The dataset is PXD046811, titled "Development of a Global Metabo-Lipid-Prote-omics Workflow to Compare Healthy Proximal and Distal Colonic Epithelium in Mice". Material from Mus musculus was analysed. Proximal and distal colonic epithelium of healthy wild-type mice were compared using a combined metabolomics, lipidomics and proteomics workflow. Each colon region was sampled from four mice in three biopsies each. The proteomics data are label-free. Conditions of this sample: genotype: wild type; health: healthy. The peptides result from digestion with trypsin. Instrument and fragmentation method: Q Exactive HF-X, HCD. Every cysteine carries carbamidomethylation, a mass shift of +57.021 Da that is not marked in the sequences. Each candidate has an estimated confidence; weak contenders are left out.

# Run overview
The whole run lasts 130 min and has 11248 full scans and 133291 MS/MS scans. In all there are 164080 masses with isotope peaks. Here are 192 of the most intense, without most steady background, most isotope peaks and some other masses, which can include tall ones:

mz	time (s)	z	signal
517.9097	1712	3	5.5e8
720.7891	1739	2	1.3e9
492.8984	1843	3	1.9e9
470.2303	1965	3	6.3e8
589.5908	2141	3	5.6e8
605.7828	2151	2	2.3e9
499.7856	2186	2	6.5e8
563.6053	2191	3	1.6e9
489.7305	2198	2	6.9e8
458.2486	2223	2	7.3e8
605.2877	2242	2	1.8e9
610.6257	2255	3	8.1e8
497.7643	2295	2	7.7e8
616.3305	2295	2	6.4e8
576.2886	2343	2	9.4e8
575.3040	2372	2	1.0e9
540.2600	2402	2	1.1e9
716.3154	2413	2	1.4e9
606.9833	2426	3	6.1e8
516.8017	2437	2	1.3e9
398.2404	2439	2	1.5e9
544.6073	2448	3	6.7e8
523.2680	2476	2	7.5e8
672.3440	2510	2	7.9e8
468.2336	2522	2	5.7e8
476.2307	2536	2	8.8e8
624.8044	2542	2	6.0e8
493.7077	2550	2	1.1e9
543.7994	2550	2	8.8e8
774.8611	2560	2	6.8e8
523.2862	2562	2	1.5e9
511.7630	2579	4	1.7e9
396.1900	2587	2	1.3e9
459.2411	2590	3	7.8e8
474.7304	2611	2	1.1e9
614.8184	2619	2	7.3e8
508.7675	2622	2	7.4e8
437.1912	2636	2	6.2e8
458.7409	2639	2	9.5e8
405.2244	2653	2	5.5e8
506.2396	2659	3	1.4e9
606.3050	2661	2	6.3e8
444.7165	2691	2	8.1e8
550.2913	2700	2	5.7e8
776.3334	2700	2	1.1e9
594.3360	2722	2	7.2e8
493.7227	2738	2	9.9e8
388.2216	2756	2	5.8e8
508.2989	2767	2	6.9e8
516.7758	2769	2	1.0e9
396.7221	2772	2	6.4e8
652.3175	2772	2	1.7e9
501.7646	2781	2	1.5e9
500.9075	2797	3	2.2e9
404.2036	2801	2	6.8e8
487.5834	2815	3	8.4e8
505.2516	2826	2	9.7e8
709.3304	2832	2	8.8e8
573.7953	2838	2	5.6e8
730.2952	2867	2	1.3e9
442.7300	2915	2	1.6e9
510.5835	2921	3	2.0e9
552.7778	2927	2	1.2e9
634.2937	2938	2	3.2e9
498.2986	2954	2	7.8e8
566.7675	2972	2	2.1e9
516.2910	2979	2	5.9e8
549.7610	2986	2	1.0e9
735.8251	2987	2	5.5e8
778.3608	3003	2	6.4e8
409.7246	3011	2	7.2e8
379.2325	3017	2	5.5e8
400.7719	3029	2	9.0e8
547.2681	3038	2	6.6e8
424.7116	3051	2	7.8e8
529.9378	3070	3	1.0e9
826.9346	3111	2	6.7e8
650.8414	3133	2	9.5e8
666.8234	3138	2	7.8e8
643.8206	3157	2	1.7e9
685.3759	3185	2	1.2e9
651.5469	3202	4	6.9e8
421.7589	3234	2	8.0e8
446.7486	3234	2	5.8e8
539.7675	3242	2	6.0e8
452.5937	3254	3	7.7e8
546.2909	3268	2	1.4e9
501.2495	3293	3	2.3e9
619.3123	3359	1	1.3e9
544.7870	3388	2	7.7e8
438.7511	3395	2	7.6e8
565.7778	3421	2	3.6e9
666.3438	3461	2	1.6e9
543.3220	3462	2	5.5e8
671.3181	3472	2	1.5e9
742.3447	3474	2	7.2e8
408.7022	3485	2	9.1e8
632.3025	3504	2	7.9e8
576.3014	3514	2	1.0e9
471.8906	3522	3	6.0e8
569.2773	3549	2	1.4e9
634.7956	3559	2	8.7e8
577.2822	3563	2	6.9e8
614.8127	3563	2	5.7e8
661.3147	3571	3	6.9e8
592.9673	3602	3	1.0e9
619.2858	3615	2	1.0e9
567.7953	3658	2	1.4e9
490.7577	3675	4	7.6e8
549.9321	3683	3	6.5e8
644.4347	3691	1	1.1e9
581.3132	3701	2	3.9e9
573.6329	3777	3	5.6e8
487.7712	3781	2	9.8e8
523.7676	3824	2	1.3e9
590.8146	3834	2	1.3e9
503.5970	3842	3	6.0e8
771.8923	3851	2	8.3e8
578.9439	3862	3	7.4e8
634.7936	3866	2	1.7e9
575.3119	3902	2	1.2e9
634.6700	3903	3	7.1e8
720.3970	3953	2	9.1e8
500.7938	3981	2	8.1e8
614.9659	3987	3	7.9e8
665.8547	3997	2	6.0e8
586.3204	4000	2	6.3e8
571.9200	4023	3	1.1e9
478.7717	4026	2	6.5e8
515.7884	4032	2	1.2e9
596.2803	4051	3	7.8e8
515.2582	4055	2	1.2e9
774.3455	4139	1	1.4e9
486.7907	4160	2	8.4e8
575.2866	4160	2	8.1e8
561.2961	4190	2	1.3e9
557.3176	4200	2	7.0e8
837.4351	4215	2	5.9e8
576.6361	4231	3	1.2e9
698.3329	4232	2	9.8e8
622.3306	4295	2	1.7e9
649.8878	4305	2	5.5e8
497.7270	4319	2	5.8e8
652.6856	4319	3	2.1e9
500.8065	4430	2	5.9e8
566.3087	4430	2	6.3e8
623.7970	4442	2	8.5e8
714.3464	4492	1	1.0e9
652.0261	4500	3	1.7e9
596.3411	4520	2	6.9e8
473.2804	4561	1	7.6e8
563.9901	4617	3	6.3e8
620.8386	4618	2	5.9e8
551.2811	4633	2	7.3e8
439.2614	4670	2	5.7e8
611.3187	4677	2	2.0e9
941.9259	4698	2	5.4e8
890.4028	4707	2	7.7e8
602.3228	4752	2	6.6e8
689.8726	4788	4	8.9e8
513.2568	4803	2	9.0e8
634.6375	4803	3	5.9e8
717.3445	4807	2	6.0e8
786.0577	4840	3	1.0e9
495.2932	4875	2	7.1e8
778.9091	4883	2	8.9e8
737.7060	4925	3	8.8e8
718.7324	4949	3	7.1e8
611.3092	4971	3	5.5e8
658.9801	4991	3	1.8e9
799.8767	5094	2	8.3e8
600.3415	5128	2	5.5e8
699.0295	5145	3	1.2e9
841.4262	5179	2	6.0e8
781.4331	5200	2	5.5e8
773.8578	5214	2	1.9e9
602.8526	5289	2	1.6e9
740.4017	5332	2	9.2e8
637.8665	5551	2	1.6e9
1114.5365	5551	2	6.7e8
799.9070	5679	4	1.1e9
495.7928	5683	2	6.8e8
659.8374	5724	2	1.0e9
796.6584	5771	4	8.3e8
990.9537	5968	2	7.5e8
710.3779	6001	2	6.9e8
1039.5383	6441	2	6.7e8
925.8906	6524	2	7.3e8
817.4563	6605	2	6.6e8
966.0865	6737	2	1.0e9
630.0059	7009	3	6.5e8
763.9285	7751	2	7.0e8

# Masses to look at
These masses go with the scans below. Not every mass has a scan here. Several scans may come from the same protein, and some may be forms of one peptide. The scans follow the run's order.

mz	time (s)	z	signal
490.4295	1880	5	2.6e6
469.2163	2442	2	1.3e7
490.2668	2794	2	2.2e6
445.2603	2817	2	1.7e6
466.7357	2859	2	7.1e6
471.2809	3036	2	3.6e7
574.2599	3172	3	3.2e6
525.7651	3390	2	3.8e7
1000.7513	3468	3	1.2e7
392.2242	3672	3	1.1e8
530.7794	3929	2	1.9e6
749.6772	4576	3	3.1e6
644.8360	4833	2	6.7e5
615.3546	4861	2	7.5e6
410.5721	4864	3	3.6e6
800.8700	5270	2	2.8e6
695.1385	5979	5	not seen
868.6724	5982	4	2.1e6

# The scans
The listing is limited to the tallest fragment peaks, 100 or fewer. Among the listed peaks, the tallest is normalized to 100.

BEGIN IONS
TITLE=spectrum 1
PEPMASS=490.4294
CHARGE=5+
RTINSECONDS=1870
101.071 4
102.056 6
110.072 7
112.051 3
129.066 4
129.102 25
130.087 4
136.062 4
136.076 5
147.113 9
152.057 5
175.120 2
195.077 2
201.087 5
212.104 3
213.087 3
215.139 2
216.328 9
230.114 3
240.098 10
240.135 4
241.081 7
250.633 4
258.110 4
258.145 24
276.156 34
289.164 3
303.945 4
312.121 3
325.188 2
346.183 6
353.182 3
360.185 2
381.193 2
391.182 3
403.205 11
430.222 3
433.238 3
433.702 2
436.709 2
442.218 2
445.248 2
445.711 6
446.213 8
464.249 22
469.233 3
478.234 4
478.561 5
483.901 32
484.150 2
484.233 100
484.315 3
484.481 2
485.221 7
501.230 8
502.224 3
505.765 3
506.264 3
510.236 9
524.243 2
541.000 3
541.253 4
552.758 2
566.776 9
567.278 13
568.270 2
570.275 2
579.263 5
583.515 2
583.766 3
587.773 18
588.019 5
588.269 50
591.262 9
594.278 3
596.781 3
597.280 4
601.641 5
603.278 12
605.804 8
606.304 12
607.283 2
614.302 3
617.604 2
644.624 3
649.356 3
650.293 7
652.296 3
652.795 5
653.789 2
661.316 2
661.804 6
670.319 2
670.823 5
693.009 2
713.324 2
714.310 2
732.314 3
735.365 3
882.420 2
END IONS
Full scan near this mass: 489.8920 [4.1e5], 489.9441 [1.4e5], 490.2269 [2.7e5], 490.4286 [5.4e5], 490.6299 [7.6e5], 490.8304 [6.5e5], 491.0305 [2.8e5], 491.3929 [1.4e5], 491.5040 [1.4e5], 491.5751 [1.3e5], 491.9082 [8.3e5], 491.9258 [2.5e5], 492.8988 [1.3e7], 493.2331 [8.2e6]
Sequences that fit:
1) VSTHDQELGHLNNHHN[Deamidated]GGPGGGGR | likely
From: EMILIN-1 (Emilin1, Q99K41), if the peptide is right
Annotation: {"101.071": "immonium Q", "102.056": "immonium E", "110.072": "immonium H", "175.120": "y(1)", "212.104": "int(GGP)", "250.633": "y(6)++", "289.164": "y(3)", "346.183": "y(4)", "403.205": "y(5)", "433.702": "y(10)++", "484.233": "b(9)++", "502.224": "y(11)++", "552.758": "b(10)++", "594.278": "y(18)+++", "597.280": "y(8)-NH3", "614.302": "y(8)", "650.293": "b(18)+++"}

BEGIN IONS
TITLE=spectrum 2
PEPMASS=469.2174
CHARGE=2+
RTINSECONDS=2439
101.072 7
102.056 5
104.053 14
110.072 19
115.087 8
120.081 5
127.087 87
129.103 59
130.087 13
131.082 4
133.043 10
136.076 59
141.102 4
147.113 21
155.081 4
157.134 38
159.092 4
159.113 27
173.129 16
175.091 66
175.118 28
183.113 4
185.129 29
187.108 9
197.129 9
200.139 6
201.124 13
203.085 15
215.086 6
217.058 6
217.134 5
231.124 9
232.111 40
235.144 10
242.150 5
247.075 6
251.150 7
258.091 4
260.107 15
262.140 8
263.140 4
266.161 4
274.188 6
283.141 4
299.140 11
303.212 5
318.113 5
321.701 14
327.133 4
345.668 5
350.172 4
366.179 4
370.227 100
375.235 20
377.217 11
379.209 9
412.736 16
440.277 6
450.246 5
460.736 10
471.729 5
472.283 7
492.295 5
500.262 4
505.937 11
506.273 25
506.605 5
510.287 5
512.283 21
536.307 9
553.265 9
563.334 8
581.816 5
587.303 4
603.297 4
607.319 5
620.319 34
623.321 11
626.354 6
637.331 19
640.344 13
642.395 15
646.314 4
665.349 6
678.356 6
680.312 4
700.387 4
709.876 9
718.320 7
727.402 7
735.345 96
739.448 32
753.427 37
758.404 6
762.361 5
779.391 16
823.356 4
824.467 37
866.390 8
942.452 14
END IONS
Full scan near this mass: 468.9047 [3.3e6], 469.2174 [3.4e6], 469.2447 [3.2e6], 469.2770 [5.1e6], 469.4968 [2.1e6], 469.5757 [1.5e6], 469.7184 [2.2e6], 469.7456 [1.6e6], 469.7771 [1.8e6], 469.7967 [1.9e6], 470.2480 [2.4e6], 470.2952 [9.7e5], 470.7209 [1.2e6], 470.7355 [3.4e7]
Sequences that fit:
1) AMDNMTVR | near certain
From: Adrenodoxin, mitochondrial (Fdx1, P46656)
Annotation: {"104.053": "immonium M", "175.091": "a(2)", "175.118": "y(1)", "203.085": "b(2)", "274.188": "y(2)", "318.113": "b(3)", "375.235": "y(3)", "506.273": "y(4)", "603.297": "y(5)-NH3", "620.319": "y(5)", "718.320": "y(6)-NH3", "735.345": "y(6)", "866.390": "y(7)"}
Further peaks fit a co-eluting peptide: IAIQHLDK [z=2] - y(1) 147.113, b(2) 185.129, y(2) 262.140, y(4) 512.283, b(5) 563.334, y(5) 640.344, y(6) 753.427, y(7) 824.467

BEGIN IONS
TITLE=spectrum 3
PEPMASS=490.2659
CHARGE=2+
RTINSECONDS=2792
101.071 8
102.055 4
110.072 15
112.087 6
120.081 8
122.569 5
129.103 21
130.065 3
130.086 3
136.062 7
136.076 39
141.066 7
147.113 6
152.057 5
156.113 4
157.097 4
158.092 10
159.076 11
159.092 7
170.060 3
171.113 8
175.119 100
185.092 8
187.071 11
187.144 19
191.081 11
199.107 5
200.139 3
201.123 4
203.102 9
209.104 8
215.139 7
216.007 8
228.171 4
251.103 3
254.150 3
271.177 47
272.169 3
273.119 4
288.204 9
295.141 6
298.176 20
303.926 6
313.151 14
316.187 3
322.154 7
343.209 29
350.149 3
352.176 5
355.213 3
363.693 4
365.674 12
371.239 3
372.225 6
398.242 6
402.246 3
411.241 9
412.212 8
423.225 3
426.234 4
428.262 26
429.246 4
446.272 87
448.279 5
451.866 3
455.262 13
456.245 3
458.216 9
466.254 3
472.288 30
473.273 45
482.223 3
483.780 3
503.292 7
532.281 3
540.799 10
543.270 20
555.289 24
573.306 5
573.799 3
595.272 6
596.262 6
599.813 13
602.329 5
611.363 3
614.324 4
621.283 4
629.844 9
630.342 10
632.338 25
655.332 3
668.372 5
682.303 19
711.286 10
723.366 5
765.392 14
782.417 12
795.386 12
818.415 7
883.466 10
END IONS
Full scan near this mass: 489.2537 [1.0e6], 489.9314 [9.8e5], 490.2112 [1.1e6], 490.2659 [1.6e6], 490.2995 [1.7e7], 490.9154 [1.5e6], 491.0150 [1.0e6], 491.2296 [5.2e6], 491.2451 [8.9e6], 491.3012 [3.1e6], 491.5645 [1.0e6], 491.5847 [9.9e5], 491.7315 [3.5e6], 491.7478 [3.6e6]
Sequences that fit:
1) GVPPPEDLR | very likely
From: Pleckstrin homology domain-containing family A member 6 (Plekha6, Q7TQG1)
Annotation: {"102.055": "immonium E", "112.087": "immonium R-NH3", "129.103": "a(2)", "157.097": "b(2)", "158.092": "y(1)-NH3", "175.119": "y(1)", "254.150": "b(3)", "271.177": "y(2)-NH3", "288.204": "y(2)", "363.693": "y(6)++"}
Further peaks fit a co-eluting peptide: GELSGDFEK [z=2] - y(1) 147.113, b(2) 187.071, y(3) 423.225, y(5) 595.272, y(6) 682.303, y(7) 795.386

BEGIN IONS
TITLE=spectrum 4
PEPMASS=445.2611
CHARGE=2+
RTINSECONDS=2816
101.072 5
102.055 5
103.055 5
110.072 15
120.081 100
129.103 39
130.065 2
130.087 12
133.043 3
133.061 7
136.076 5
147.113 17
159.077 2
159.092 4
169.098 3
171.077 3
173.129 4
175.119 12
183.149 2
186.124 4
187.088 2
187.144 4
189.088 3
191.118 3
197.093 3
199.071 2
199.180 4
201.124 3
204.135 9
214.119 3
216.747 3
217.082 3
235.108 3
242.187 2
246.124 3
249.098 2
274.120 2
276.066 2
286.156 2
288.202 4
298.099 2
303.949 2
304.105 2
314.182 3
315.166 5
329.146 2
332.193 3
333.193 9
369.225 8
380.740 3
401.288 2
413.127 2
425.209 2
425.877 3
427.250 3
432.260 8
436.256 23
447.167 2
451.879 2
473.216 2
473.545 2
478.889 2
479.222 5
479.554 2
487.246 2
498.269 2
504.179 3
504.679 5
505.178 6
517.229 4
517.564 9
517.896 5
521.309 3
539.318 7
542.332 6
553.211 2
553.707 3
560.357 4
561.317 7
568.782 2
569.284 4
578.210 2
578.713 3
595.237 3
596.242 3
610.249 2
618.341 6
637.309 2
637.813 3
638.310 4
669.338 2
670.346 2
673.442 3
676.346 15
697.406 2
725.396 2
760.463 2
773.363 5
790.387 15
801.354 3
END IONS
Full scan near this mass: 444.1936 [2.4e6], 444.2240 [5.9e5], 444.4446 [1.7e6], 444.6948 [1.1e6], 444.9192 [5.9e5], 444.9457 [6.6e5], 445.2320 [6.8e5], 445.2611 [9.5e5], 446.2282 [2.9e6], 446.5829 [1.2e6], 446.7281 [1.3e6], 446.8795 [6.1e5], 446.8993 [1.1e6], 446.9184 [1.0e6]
Sequences that fit:
1) ESLKVWK | near certain
From: FAS-associated death domain protein (Fadd, Q61160)
Annotation: {"102.055": "a(1)", "129.103": "y(1)-H2O", "130.087": "y(1)-NH3", "147.113": "y(1)", "159.092": "immonium W", "189.088": "a(2)", "199.071": "b(2)-H2O", "217.082": "b(2)", "333.193": "y(2)", "380.740": "y(6)++", "432.260": "y(3)", "436.256": "precursor-H2O++", "539.318": "b(5)-H2O", "560.357": "y(4)", "673.442": "y(5)", "725.396": "b(6)-H2O"}

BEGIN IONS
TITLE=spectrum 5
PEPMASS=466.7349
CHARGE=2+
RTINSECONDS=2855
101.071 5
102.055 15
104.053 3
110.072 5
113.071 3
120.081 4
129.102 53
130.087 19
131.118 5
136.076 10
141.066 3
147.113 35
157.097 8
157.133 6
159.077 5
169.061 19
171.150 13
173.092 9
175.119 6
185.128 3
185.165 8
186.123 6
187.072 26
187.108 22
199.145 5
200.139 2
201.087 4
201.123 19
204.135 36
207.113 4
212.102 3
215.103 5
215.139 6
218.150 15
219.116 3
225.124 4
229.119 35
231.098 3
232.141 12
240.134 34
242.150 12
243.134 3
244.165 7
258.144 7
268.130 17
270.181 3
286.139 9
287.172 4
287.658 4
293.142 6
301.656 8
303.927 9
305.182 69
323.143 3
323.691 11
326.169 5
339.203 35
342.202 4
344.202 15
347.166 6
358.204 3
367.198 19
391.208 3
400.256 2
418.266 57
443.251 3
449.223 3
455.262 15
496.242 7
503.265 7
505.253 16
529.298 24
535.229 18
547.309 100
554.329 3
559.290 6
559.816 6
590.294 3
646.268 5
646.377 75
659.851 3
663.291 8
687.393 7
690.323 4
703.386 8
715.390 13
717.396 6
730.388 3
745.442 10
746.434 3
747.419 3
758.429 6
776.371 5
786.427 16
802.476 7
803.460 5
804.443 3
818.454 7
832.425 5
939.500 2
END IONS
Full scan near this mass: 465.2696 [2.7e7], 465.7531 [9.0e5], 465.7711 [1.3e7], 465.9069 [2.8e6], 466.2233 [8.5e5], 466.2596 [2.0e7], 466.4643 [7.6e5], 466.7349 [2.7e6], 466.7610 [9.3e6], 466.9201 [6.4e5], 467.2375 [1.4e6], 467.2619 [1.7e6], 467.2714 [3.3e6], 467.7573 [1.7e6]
Sequences that fit:
1) GVLQGMN[Deamidated]GR | very likely
From: EMILIN-1 (Emilin1, Q99K41)
Annotation: {"101.071": "immonium Q", "104.053": "immonium M", "129.102": "a(2)", "157.097": "b(2)", "175.119": "y(1)", "231.098": "y(4)-NH3++", "232.141": "y(2)", "270.181": "b(3)", "347.166": "y(3)", "455.262": "b(5)", "535.229": "y(5)", "646.268": "y(6)-NH3", "663.291": "y(6)", "776.371": "y(7)"}

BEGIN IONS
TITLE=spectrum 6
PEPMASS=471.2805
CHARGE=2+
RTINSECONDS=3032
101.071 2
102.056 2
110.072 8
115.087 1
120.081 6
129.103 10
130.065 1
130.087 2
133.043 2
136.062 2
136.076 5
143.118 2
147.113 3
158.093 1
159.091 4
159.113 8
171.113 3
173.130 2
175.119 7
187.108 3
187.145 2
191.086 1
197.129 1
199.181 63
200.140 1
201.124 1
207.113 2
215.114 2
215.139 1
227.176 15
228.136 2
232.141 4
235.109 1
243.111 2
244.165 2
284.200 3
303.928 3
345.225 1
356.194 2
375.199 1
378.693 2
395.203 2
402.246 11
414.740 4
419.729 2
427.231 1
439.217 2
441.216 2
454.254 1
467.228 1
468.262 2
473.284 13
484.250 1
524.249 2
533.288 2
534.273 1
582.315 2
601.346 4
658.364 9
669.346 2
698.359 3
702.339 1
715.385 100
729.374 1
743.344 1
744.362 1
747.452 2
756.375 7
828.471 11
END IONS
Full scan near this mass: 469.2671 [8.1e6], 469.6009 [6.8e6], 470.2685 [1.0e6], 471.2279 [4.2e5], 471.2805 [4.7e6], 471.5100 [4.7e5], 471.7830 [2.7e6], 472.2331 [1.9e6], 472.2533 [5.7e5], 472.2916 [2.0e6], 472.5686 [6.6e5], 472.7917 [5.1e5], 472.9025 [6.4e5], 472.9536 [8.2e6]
Sequences that fit:
1) LLGGQAGLGR | near certain
From: EMILIN-1 (Emilin1, Q99K41)
Annotation: {"101.071": "immonium Q", "143.118": "int(LG-CO)", "158.093": "y(1)-NH3", "171.113": "int(LG)", "175.119": "y(1)", "199.181": "a(2)", "215.114": "y(2)-NH3", "227.176": "b(2)", "228.136": "int(LGG)", "232.141": "y(2)", "243.111": "int(GGQ)", "284.200": "b(3)", "345.225": "y(3)", "356.194": "int(LGGQ)", "402.246": "y(4)", "414.740": "y(9)++", "473.284": "y(5)", "601.346": "y(6)", "658.364": "y(7)", "698.359": "y(8)-NH3", "715.385": "y(8)", "828.471": "y(9)"}

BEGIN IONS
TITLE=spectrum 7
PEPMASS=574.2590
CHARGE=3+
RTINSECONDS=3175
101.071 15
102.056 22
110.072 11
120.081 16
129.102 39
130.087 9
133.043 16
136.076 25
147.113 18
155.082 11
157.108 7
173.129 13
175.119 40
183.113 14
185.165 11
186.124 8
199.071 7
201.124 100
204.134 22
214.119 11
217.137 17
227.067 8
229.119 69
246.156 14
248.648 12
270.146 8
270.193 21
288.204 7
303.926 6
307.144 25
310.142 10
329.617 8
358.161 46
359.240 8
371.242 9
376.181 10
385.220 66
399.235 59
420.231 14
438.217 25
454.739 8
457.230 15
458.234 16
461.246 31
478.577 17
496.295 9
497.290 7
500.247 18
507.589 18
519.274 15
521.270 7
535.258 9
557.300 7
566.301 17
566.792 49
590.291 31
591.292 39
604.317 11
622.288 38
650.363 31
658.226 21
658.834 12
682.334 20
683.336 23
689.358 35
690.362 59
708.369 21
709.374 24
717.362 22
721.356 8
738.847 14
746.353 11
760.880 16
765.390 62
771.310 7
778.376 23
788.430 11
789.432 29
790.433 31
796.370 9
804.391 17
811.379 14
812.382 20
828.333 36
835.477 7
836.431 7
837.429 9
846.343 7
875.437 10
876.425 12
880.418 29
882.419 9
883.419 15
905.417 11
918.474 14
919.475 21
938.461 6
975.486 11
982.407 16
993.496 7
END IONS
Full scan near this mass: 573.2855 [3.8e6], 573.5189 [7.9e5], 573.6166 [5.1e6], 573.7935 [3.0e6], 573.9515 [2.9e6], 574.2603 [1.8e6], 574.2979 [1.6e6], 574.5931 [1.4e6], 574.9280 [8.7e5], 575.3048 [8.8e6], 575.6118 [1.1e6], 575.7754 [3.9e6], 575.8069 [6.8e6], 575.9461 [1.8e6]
Sequences that fit:
1) EDCDRLGPGVSDICK | near certain
From: Prosaposin (Psap, Q61207)
Annotation: {"102.056": "a(1)", "129.102": "y(1)-H2O", "130.087": "y(1)-NH3", "133.043": "immonium C(cam)", "147.113": "y(1)", "227.067": "b(2)-H2O", "307.144": "y(2)", "329.617": "b(5)-H2O++", "420.231": "y(3)", "438.217": "y(8)++", "535.258": "y(4)", "622.288": "y(5)", "658.226": "b(5)-H2O", "658.834": "y(12)++", "721.356": "y(6)", "738.847": "y(13)++", "771.310": "b(6)-H2O", "778.376": "y(7)", "796.370": "y(14)++", "828.333": "b(7)-H2O", "846.343": "b(7)", "875.437": "y(8)", "982.407": "b(9)-H2O"}
Further peaks fit a co-eluting peptide: RELPPDQAEYCIAR [z=3] - y(1) 175.119, y(2) 246.156, y(3) 359.240, b(3) 399.235, y(4) 519.274, y(5) 682.334, b(6) 708.369, y(6) 811.379, b(7) 836.431, y(7) 882.419

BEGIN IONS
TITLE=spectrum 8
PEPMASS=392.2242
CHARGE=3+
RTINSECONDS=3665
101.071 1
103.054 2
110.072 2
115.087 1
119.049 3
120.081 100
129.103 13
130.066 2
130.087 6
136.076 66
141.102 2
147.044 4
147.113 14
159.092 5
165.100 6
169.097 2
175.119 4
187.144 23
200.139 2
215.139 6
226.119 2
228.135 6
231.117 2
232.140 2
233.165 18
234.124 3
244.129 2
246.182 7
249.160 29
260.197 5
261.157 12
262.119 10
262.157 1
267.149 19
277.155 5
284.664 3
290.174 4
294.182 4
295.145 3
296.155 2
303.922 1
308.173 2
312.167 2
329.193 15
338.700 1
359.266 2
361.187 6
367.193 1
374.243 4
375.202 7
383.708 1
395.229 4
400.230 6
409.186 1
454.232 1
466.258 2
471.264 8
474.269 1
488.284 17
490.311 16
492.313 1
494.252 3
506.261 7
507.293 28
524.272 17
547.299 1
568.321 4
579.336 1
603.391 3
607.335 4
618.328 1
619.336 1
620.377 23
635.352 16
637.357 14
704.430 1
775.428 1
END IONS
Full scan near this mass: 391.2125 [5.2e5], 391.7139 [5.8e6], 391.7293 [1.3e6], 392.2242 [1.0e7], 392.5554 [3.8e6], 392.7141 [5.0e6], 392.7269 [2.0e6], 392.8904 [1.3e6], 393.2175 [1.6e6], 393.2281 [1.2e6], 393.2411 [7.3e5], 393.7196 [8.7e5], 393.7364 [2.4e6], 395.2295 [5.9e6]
Sequences that fit:
1) LGHWLPAAPGR | very likely
From: EMILIN-1 (Emilin1, Q99K41)
Annotation: {"110.072": "immonium H", "159.092": "immonium W", "165.100": "y(3)++", "175.119": "y(1)", "232.140": "y(2)", "284.664": "y(6)++", "308.173": "b(3)", "312.167": "y(3)-NH3", "329.193": "y(3)", "400.230": "y(4)", "466.258": "a(4)", "471.264": "y(5)", "494.252": "b(4)", "568.321": "y(6)", "607.335": "b(5)", "775.428": "b(7)"}

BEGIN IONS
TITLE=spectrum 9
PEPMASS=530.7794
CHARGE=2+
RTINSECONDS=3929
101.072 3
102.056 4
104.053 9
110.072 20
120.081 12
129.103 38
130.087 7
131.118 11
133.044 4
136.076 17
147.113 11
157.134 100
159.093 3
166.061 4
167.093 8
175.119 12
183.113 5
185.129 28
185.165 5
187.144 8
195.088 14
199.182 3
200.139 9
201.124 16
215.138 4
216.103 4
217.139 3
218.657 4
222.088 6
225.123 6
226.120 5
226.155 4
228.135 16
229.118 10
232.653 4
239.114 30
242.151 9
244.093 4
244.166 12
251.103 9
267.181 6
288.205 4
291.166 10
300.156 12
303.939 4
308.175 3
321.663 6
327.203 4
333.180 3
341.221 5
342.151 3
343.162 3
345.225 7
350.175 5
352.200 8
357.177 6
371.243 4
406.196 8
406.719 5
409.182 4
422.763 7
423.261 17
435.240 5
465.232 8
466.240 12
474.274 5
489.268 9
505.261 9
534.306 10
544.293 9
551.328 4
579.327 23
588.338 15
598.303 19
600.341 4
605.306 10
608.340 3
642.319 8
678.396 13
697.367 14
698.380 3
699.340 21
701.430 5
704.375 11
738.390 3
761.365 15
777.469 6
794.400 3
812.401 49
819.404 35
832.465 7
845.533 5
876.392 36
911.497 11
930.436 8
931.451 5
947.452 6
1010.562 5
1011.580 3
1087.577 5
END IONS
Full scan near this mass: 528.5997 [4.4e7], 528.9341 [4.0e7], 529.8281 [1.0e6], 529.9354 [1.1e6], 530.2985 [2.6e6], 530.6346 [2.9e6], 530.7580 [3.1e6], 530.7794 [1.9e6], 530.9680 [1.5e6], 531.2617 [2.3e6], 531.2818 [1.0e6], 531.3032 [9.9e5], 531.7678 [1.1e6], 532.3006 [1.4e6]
Sequences that fit:
1) IQDVMEGLR | very likely
From: Pleckstrin homology domain-containing family A member 6 (Plekha6, Q7TQG1)
Annotation: {"101.072": "immonium Q", "102.056": "immonium E", "104.053": "immonium M", "175.119": "y(1)", "225.123": "b(2)-NH3", "242.151": "b(2)", "288.205": "y(2)", "345.225": "y(3)", "357.177": "b(3)", "465.232": "y(8)-H2O++", "474.274": "y(4)", "605.306": "y(5)", "704.375": "y(6)", "819.404": "y(7)", "930.436": "y(8)-NH3", "947.452": "y(8)"}
Further peaks fit a co-eluting peptide: ALDYYM[Oxidation]LR [z=2] - b(2) 185.129, b(3) 300.156, y(3) 435.240, y(4) 598.303, y(5) 761.365, y(6) 876.392

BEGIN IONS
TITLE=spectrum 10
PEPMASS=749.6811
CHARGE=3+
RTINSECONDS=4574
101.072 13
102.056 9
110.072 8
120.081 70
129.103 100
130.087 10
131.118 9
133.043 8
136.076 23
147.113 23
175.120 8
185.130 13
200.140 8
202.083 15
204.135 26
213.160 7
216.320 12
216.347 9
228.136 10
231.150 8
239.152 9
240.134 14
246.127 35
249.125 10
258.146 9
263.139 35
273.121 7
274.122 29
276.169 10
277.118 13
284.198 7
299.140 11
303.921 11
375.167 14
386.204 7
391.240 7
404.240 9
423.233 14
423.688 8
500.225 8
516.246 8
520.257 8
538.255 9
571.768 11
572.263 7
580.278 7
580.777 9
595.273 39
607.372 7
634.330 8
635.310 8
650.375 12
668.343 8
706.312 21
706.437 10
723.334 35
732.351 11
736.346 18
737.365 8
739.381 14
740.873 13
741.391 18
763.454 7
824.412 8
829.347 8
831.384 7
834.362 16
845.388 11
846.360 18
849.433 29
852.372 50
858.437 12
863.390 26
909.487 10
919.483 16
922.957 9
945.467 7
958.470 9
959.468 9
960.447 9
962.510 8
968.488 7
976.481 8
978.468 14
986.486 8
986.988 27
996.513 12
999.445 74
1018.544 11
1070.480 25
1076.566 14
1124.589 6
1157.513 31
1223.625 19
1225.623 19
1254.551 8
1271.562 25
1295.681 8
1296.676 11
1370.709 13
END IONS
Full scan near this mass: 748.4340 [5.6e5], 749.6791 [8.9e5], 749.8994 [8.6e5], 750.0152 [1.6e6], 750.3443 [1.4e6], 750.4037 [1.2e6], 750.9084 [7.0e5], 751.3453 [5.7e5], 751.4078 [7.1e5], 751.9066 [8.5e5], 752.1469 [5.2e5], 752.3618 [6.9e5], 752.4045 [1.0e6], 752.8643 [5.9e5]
Sequences that fit:
1) QKEFTDNINSAFEQGDFEK | near certain
From: Iron-sulfur cluster co-chaperone protein HscB (Hscb, Q8K3A0)
Annotation: {"101.072": "a(1)", "102.056": "immonium E", "120.081": "immonium F", "129.103": "y(1)-H2O", "130.087": "y(1)-NH3", "147.113": "y(1)", "239.152": "b(2)-H2O", "240.134": "b(2)-NH3", "258.146": "y(2)-H2O", "273.121": "int(NSA)", "386.204": "b(3)", "423.688": "b(7)-NH3++", "500.225": "y(8)++", "516.246": "b(4)-NH3", "538.255": "y(4)", "580.278": "b(10)-H2O++", "580.777": "b(10)-H2O++ isotope", "595.273": "y(5)", "706.312": "y(6)-NH3", "723.334": "y(6)", "834.362": "y(7)-H2O", "845.388": "b(7)-H2O", "846.360": "b(7)-NH3", "852.372": "y(7)", "863.390": "b(7)", "958.470": "b(8)-H2O", "959.468": "b(8)-H2O isotope", "976.481": "b(8)", "999.445": "y(8)", "1070.480": "y(9)", "1157.513": "y(10)", "1271.562": "y(11)"}
Further peaks fit a co-eluting peptide: KFFNILTTNTDGK [z=2] - y(2) 204.135, b(2) 276.169, y(7) 736.346, b(6) 763.454, y(8) 849.433, y(10) 1076.566, y(11) 1223.625

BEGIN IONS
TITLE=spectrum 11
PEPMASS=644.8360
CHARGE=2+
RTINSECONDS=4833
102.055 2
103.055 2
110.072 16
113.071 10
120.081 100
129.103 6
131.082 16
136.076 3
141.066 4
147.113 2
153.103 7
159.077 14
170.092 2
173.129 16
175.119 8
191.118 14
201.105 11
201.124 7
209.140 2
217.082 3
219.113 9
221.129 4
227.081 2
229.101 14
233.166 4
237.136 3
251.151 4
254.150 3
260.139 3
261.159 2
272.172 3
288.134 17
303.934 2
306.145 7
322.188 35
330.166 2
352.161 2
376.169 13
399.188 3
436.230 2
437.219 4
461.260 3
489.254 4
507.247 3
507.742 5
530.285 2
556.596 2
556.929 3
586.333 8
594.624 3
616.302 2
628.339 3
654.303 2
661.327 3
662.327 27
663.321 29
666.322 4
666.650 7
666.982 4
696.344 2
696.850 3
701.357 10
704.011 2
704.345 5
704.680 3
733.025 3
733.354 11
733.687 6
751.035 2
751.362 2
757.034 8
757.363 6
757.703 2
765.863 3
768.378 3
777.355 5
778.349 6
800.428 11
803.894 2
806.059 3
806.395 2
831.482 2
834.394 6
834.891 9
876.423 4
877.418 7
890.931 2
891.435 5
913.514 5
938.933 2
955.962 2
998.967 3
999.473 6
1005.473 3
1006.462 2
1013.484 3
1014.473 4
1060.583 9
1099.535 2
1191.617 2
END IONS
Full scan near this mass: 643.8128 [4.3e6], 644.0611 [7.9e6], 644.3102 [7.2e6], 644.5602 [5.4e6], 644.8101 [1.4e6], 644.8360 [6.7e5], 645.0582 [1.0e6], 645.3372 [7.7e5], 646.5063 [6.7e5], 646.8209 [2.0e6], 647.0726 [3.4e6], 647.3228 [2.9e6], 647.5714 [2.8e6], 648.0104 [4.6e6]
Sequences that fit:
1) KSCIVHRM[Oxidation]NK | very likely
From: Gastrokine-1 (Gkn1, Q9CR36)
Annotation: {"110.072": "immonium H", "129.103": "y(1)-H2O", "147.113": "y(1)", "261.159": "y(2)", "376.169": "b(3)", "461.260": "a(4)", "489.254": "b(4)", "701.357": "y(5)", "800.428": "y(6)", "913.514": "y(7)"}

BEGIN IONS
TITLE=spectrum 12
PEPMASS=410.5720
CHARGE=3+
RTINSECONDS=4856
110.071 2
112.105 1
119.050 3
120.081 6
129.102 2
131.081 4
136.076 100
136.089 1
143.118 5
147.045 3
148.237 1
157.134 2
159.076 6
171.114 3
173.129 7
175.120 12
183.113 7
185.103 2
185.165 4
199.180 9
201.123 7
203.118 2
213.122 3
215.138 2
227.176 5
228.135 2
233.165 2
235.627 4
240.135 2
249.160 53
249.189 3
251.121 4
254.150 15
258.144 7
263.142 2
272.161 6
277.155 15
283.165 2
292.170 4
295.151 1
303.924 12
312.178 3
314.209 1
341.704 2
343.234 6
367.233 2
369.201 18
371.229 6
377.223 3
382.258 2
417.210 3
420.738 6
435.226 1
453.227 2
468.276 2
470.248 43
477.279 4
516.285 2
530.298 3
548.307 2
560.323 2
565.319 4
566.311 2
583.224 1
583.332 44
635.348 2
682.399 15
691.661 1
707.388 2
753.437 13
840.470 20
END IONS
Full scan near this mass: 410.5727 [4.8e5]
Sequences that fit:
1) YLLSAVLTGHR | near certain
From: EMILIN-1 (Emilin1, Q99K41)
Annotation: {"110.071": "immonium H", "131.081": "int(SA-CO)", "136.076": "immonium Y", "143.118": "int(AV-CO)", "159.076": "int(SA)", "171.114": "int(AV)", "173.129": "int(LS-CO)", "175.120": "y(1)", "183.113": "int(LS-H2O)", "185.103": "y(3)++", "199.180": "int(LL-CO)", "201.123": "int(LS)", "215.138": "int(LT)", "227.176": "int(LL)", "235.627": "y(4)++", "240.135": "int(SAV-H2O)", "249.160": "a(2)", "254.150": "int(LSA-H2O)", "258.144": "int(SAV)", "272.161": "int(LSA)", "277.155": "b(2)", "283.165": "y(5)-H2O++", "292.170": "y(5)++", "295.151": "y(2)-NH3", "312.178": "y(2)", "314.209": "int(LLS)", "341.704": "y(6)++", "369.201": "y(3)", "371.229": "int(LSAV)", "377.223": "y(7)++", "420.738": "y(8)++", "468.276": "y(9)-H2O++", "470.248": "y(4)", "530.298": "b(5)-H2O", "548.307": "b(5)", "565.319": "y(5)-H2O", "566.311": "y(5)-NH3", "583.332": "y(5)", "682.399": "y(6)", "753.437": "y(7)", "840.470": "y(8)"}

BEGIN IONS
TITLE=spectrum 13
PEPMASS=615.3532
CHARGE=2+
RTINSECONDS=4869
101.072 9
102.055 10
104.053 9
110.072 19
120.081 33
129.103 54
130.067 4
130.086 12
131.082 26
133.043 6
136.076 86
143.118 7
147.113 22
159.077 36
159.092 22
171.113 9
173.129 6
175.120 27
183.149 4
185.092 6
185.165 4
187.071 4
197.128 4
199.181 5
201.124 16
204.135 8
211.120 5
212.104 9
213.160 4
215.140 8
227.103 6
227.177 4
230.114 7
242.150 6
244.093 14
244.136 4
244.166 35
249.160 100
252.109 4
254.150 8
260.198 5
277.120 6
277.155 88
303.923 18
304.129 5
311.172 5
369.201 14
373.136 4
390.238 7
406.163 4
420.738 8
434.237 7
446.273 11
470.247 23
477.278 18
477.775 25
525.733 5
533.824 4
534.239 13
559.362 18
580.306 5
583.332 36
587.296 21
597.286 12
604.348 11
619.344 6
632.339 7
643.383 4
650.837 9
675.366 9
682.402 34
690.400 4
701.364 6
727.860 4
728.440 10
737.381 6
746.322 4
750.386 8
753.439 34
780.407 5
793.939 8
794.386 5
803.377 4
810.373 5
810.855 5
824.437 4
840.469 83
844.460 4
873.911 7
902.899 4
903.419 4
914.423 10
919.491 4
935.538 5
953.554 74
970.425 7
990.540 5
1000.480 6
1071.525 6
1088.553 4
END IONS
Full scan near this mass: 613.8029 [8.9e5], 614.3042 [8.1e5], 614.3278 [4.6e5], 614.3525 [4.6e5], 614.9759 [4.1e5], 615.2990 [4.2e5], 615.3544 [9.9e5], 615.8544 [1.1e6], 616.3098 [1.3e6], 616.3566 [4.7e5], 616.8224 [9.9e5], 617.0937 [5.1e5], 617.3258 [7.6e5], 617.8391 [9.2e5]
Same neutral mass as scan 12, at another charge and at about the same time. Recurring here: scan 12's y(1), y(3), y(4), y(5), y(6), y(7), y(8) and y(8)++.
Sequences that fit:
1) YLLSAVLTGHR | near certain
From: EMILIN-1 (Emilin1, Q99K41)
Annotation: {"110.072": "immonium H", "136.076": "immonium Y", "143.118": "int(AV-CO)", "171.113": "int(AV)", "173.129": "int(LS-CO)", "175.120": "y(1)", "185.165": "int(VL-CO)", "197.128": "int(LT-H2O)", "199.181": "int(LL-CO)", "201.124": "int(LS)", "213.160": "int(VL)", "215.140": "int(LT)", "227.177": "int(LL)", "249.160": "a(2)", "277.155": "b(2)", "369.201": "y(3)", "390.238": "b(3)", "420.738": "y(8)++", "470.247": "y(4)", "477.278": "b(4)", "533.824": "y(10)++", "583.332": "y(5)", "682.402": "y(6)", "753.439": "y(7)", "840.469": "y(8)", "935.538": "y(9)-H2O", "953.554": "y(9)"}
Further peaks fit a co-eluting peptide: SAASYMLFDPK [z=2] - y(1) 147.113, b(2) 159.077, b(3) 230.114, y(2) 244.166, y(5) 619.344, y(6) 750.386, y(8) 1000.480, y(9) 1071.525

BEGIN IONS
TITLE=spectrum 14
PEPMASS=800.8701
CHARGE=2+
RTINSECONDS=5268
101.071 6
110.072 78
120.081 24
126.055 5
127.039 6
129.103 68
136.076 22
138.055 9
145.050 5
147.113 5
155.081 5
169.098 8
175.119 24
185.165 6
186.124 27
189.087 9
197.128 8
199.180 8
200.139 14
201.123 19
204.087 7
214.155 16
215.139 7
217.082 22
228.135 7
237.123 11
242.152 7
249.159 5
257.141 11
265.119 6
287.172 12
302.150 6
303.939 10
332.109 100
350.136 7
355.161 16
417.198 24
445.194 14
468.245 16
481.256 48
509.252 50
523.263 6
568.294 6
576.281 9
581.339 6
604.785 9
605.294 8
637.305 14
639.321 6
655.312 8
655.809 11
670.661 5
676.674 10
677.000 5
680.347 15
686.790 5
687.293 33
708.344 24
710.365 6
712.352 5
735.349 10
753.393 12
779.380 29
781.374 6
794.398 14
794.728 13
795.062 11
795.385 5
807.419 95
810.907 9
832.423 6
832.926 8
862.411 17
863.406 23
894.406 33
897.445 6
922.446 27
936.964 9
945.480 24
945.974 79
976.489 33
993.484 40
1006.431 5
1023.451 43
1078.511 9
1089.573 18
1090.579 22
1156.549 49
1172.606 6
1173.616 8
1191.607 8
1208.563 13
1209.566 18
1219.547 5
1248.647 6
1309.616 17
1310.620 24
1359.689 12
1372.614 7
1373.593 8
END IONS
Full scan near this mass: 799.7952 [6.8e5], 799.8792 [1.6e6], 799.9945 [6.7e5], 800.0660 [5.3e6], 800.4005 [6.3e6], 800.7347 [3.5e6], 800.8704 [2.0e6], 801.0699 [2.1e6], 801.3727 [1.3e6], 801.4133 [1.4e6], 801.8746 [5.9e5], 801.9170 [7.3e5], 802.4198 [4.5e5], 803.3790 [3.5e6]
Sequences that fit:
1) SEDIYADPAAYVMR | near certain
From: Pleckstrin homology domain-containing family A member 6 (Plekha6, Q7TQG1)
Annotation: {"136.076": "immonium Y", "175.119": "y(1)", "189.087": "a(2)", "217.082": "b(2)", "332.109": "b(3)", "350.136": "int(YAD)", "355.161": "int(ADPA)", "417.198": "a(4)", "445.194": "b(4)", "568.294": "y(4)", "710.365": "y(6)", "807.419": "y(7)", "922.446": "y(8)", "993.484": "y(9)", "1156.549": "y(10)"}

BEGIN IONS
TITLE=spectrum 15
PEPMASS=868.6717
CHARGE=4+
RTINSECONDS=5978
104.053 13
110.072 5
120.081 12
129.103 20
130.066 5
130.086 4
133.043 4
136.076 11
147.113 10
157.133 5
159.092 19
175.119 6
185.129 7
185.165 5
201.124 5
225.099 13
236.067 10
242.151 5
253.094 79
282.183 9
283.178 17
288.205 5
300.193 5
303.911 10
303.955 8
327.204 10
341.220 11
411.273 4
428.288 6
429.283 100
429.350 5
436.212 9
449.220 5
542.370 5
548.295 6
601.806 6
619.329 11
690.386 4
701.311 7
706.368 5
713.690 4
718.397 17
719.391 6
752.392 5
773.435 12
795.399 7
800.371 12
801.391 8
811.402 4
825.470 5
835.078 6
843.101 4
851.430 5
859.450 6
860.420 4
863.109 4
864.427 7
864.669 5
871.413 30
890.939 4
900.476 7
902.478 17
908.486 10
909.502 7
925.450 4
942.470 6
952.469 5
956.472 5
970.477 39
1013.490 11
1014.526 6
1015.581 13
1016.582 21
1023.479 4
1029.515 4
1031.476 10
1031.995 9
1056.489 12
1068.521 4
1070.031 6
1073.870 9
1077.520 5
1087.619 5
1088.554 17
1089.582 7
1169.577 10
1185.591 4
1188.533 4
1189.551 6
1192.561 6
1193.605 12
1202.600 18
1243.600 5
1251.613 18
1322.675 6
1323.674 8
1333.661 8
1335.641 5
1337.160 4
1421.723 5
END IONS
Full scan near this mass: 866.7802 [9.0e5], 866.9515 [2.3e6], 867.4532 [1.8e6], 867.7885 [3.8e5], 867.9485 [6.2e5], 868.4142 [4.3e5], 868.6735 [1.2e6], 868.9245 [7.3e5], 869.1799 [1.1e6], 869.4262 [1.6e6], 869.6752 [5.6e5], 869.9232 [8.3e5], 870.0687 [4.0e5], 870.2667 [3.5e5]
Sequences that fit:
1) DHPFGFVAVPTKNPDGTMNLMNWECAIPGKK | near certain
From: SUMO-conjugating enzyme UBC9 (Ube2i, P63280)
Annotation: {"104.053": "immonium M", "110.072": "immonium H", "120.081": "immonium F", "129.103": "y(1)-H2O", "130.086": "y(1)-NH3", "133.043": "immonium C(cam)", "147.113": "y(1)", "157.133": "int(AI-CO)", "159.092": "immonium W", "185.129": "int(AI)", "225.099": "a(2)", "253.094": "b(2)", "282.183": "int(AIP)", "283.178": "int(PGK)", "327.204": "int(PTK)", "411.273": "y(4)-H2O", "429.283": "y(4)", "436.212": "b(8)++", "449.220": "int(PFGF)", "542.370": "y(5)", "601.806": "y(10)++", "619.329": "int(PFGFVA)", "701.311": "b(6)", "713.690": "b(20)+++", "773.435": "y(7)", "800.371": "b(7)", "864.427": "precursor-NH3++++", "871.413": "b(8)", "890.939": "b(17)++", "902.478": "y(8)", "925.450": "y(16)++", "952.469": "b(9)-H2O", "956.472": "b(18)++", "970.477": "b(9)", "1013.490": "b(19)++", "1031.476": "y(18)++", "1070.031": "b(20)++", "1073.870": "y(29)+++", "1088.554": "y(9)", "1185.591": "y(10)-NH3", "1192.561": "b(22)++", "1202.600": "y(10)", "1251.613": "y(22)++", "1333.661": "y(11)"}

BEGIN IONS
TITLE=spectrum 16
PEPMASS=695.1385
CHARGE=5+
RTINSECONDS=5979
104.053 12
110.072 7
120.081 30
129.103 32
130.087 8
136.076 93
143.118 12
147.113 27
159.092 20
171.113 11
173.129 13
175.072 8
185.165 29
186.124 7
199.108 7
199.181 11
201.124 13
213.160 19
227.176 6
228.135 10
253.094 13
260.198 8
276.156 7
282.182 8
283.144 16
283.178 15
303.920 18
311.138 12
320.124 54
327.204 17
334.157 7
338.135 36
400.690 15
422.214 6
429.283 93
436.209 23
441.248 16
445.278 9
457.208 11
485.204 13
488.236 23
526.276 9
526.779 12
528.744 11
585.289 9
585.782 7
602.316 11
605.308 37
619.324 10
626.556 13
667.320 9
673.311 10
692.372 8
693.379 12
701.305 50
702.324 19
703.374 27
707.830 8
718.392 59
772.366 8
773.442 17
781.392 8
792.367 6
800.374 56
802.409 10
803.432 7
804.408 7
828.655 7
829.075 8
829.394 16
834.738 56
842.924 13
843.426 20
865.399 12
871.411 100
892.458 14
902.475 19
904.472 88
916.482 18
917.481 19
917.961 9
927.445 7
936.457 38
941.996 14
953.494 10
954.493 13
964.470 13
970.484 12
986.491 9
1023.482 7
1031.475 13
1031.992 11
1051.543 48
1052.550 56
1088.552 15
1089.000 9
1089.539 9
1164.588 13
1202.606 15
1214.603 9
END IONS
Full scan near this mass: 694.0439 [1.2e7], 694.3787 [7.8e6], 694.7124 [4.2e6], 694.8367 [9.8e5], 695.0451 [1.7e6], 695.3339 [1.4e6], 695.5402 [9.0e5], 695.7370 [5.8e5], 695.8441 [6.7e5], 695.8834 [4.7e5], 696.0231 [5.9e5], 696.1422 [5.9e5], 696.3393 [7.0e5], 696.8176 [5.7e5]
Same neutral mass as scan 15, at another charge and at about the same time. The peaks in common include scan 15's b(9), y(1), y(4), y(7), y(8), y(9), y(10) and y(18)++.
Sequences that fit:
1) DHPFGFVAVPTKNPDGTMNLMNWECAIPGKK | very likely
From: SUMO-conjugating enzyme UBC9 (Ube2i, P63280)
Annotation: {"104.053": "immonium M", "110.072": "immonium H", "120.081": "immonium F", "129.103": "y(1)-H2O", "130.087": "y(1)-NH3", "147.113": "y(1)", "159.092": "immonium W", "253.094": "b(2)", "282.182": "int(AIP)", "283.178": "int(PGK)", "327.204": "int(PTK)", "400.690": "b(7)++", "429.283": "y(4)", "436.209": "b(8)++", "441.248": "int(PTKN)", "619.324": "int(PFGFVA)", "667.320": "y(11)++", "673.311": "a(6)", "701.305": "b(6)", "773.442": "y(7)", "800.374": "b(7)", "834.738": "y(22)+++", "871.411": "b(8)", "902.475": "y(8)", "970.484": "b(9)", "1031.475": "y(18)++", "1088.552": "y(9)", "1202.606": "y(10)"}
Further peaks fit a co-eluting peptide: SSYFWLCNALK [z=2] - b(2) 175.072, y(2) 260.198, b(3) 338.135, y(4) 445.278, b(4) 485.204, y(5) 605.308, y(6) 718.392, y(7) 904.472, y(8) 1051.543, y(9) 1214.603

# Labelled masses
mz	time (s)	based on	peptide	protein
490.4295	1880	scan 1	VSTHDQELGHLNNHHN[Deamidated]GGPGGGGR (uncertain)	Emilin1, if the peptide is right
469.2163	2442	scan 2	AMDNMTVR	Fdx1
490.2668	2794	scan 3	GVPPPEDLR	Plekha6
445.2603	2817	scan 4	ESLKVWK	Fadd
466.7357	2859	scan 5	GVLQGMN[Deamidated]GR	Emilin1
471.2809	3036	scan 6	LLGGQAGLGR	Emilin1
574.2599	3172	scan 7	EDCDRLGPGVSDICK	Psap
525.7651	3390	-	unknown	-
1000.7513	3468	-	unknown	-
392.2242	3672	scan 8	LGHWLPAAPGR	Emilin1
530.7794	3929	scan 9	IQDVMEGLR	Plekha6
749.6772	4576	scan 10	QKEFTDNINSAFEQGDFEK	Hscb
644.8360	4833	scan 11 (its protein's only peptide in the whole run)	KSCIVHRM[Oxidation]NK	Gkn1 (rests on one peptide)
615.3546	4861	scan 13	YLLSAVLTGHR	Emilin1
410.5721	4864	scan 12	YLLSAVLTGHR	Emilin1
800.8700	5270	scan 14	SEDIYADPAAYVMR	Plekha6
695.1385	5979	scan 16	DHPFGFVAVPTKNPDGTMNLMNWECAIPGKK	Ube2i
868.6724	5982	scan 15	DHPFGFVAVPTKNPDGTMNLMNWECAIPGKK	Ube2i

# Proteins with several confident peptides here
- Scans 3, 9 and 14: 3 peptides of Pleckstrin homology domain-containing family A member 6 (Plekha6, Q7TQG1). These scans cover residues 327-335, 488-501 and 729-737 of its 1173 residues.
- Scans 5, 6, 8, 12 and 13: 4 peptides of EMILIN-1 (Emilin1, Q99K41). These scans cover residues 199-207, 436-446, 780-789 and 916-926 of its 1017 residues. Scan 1 may belong here too.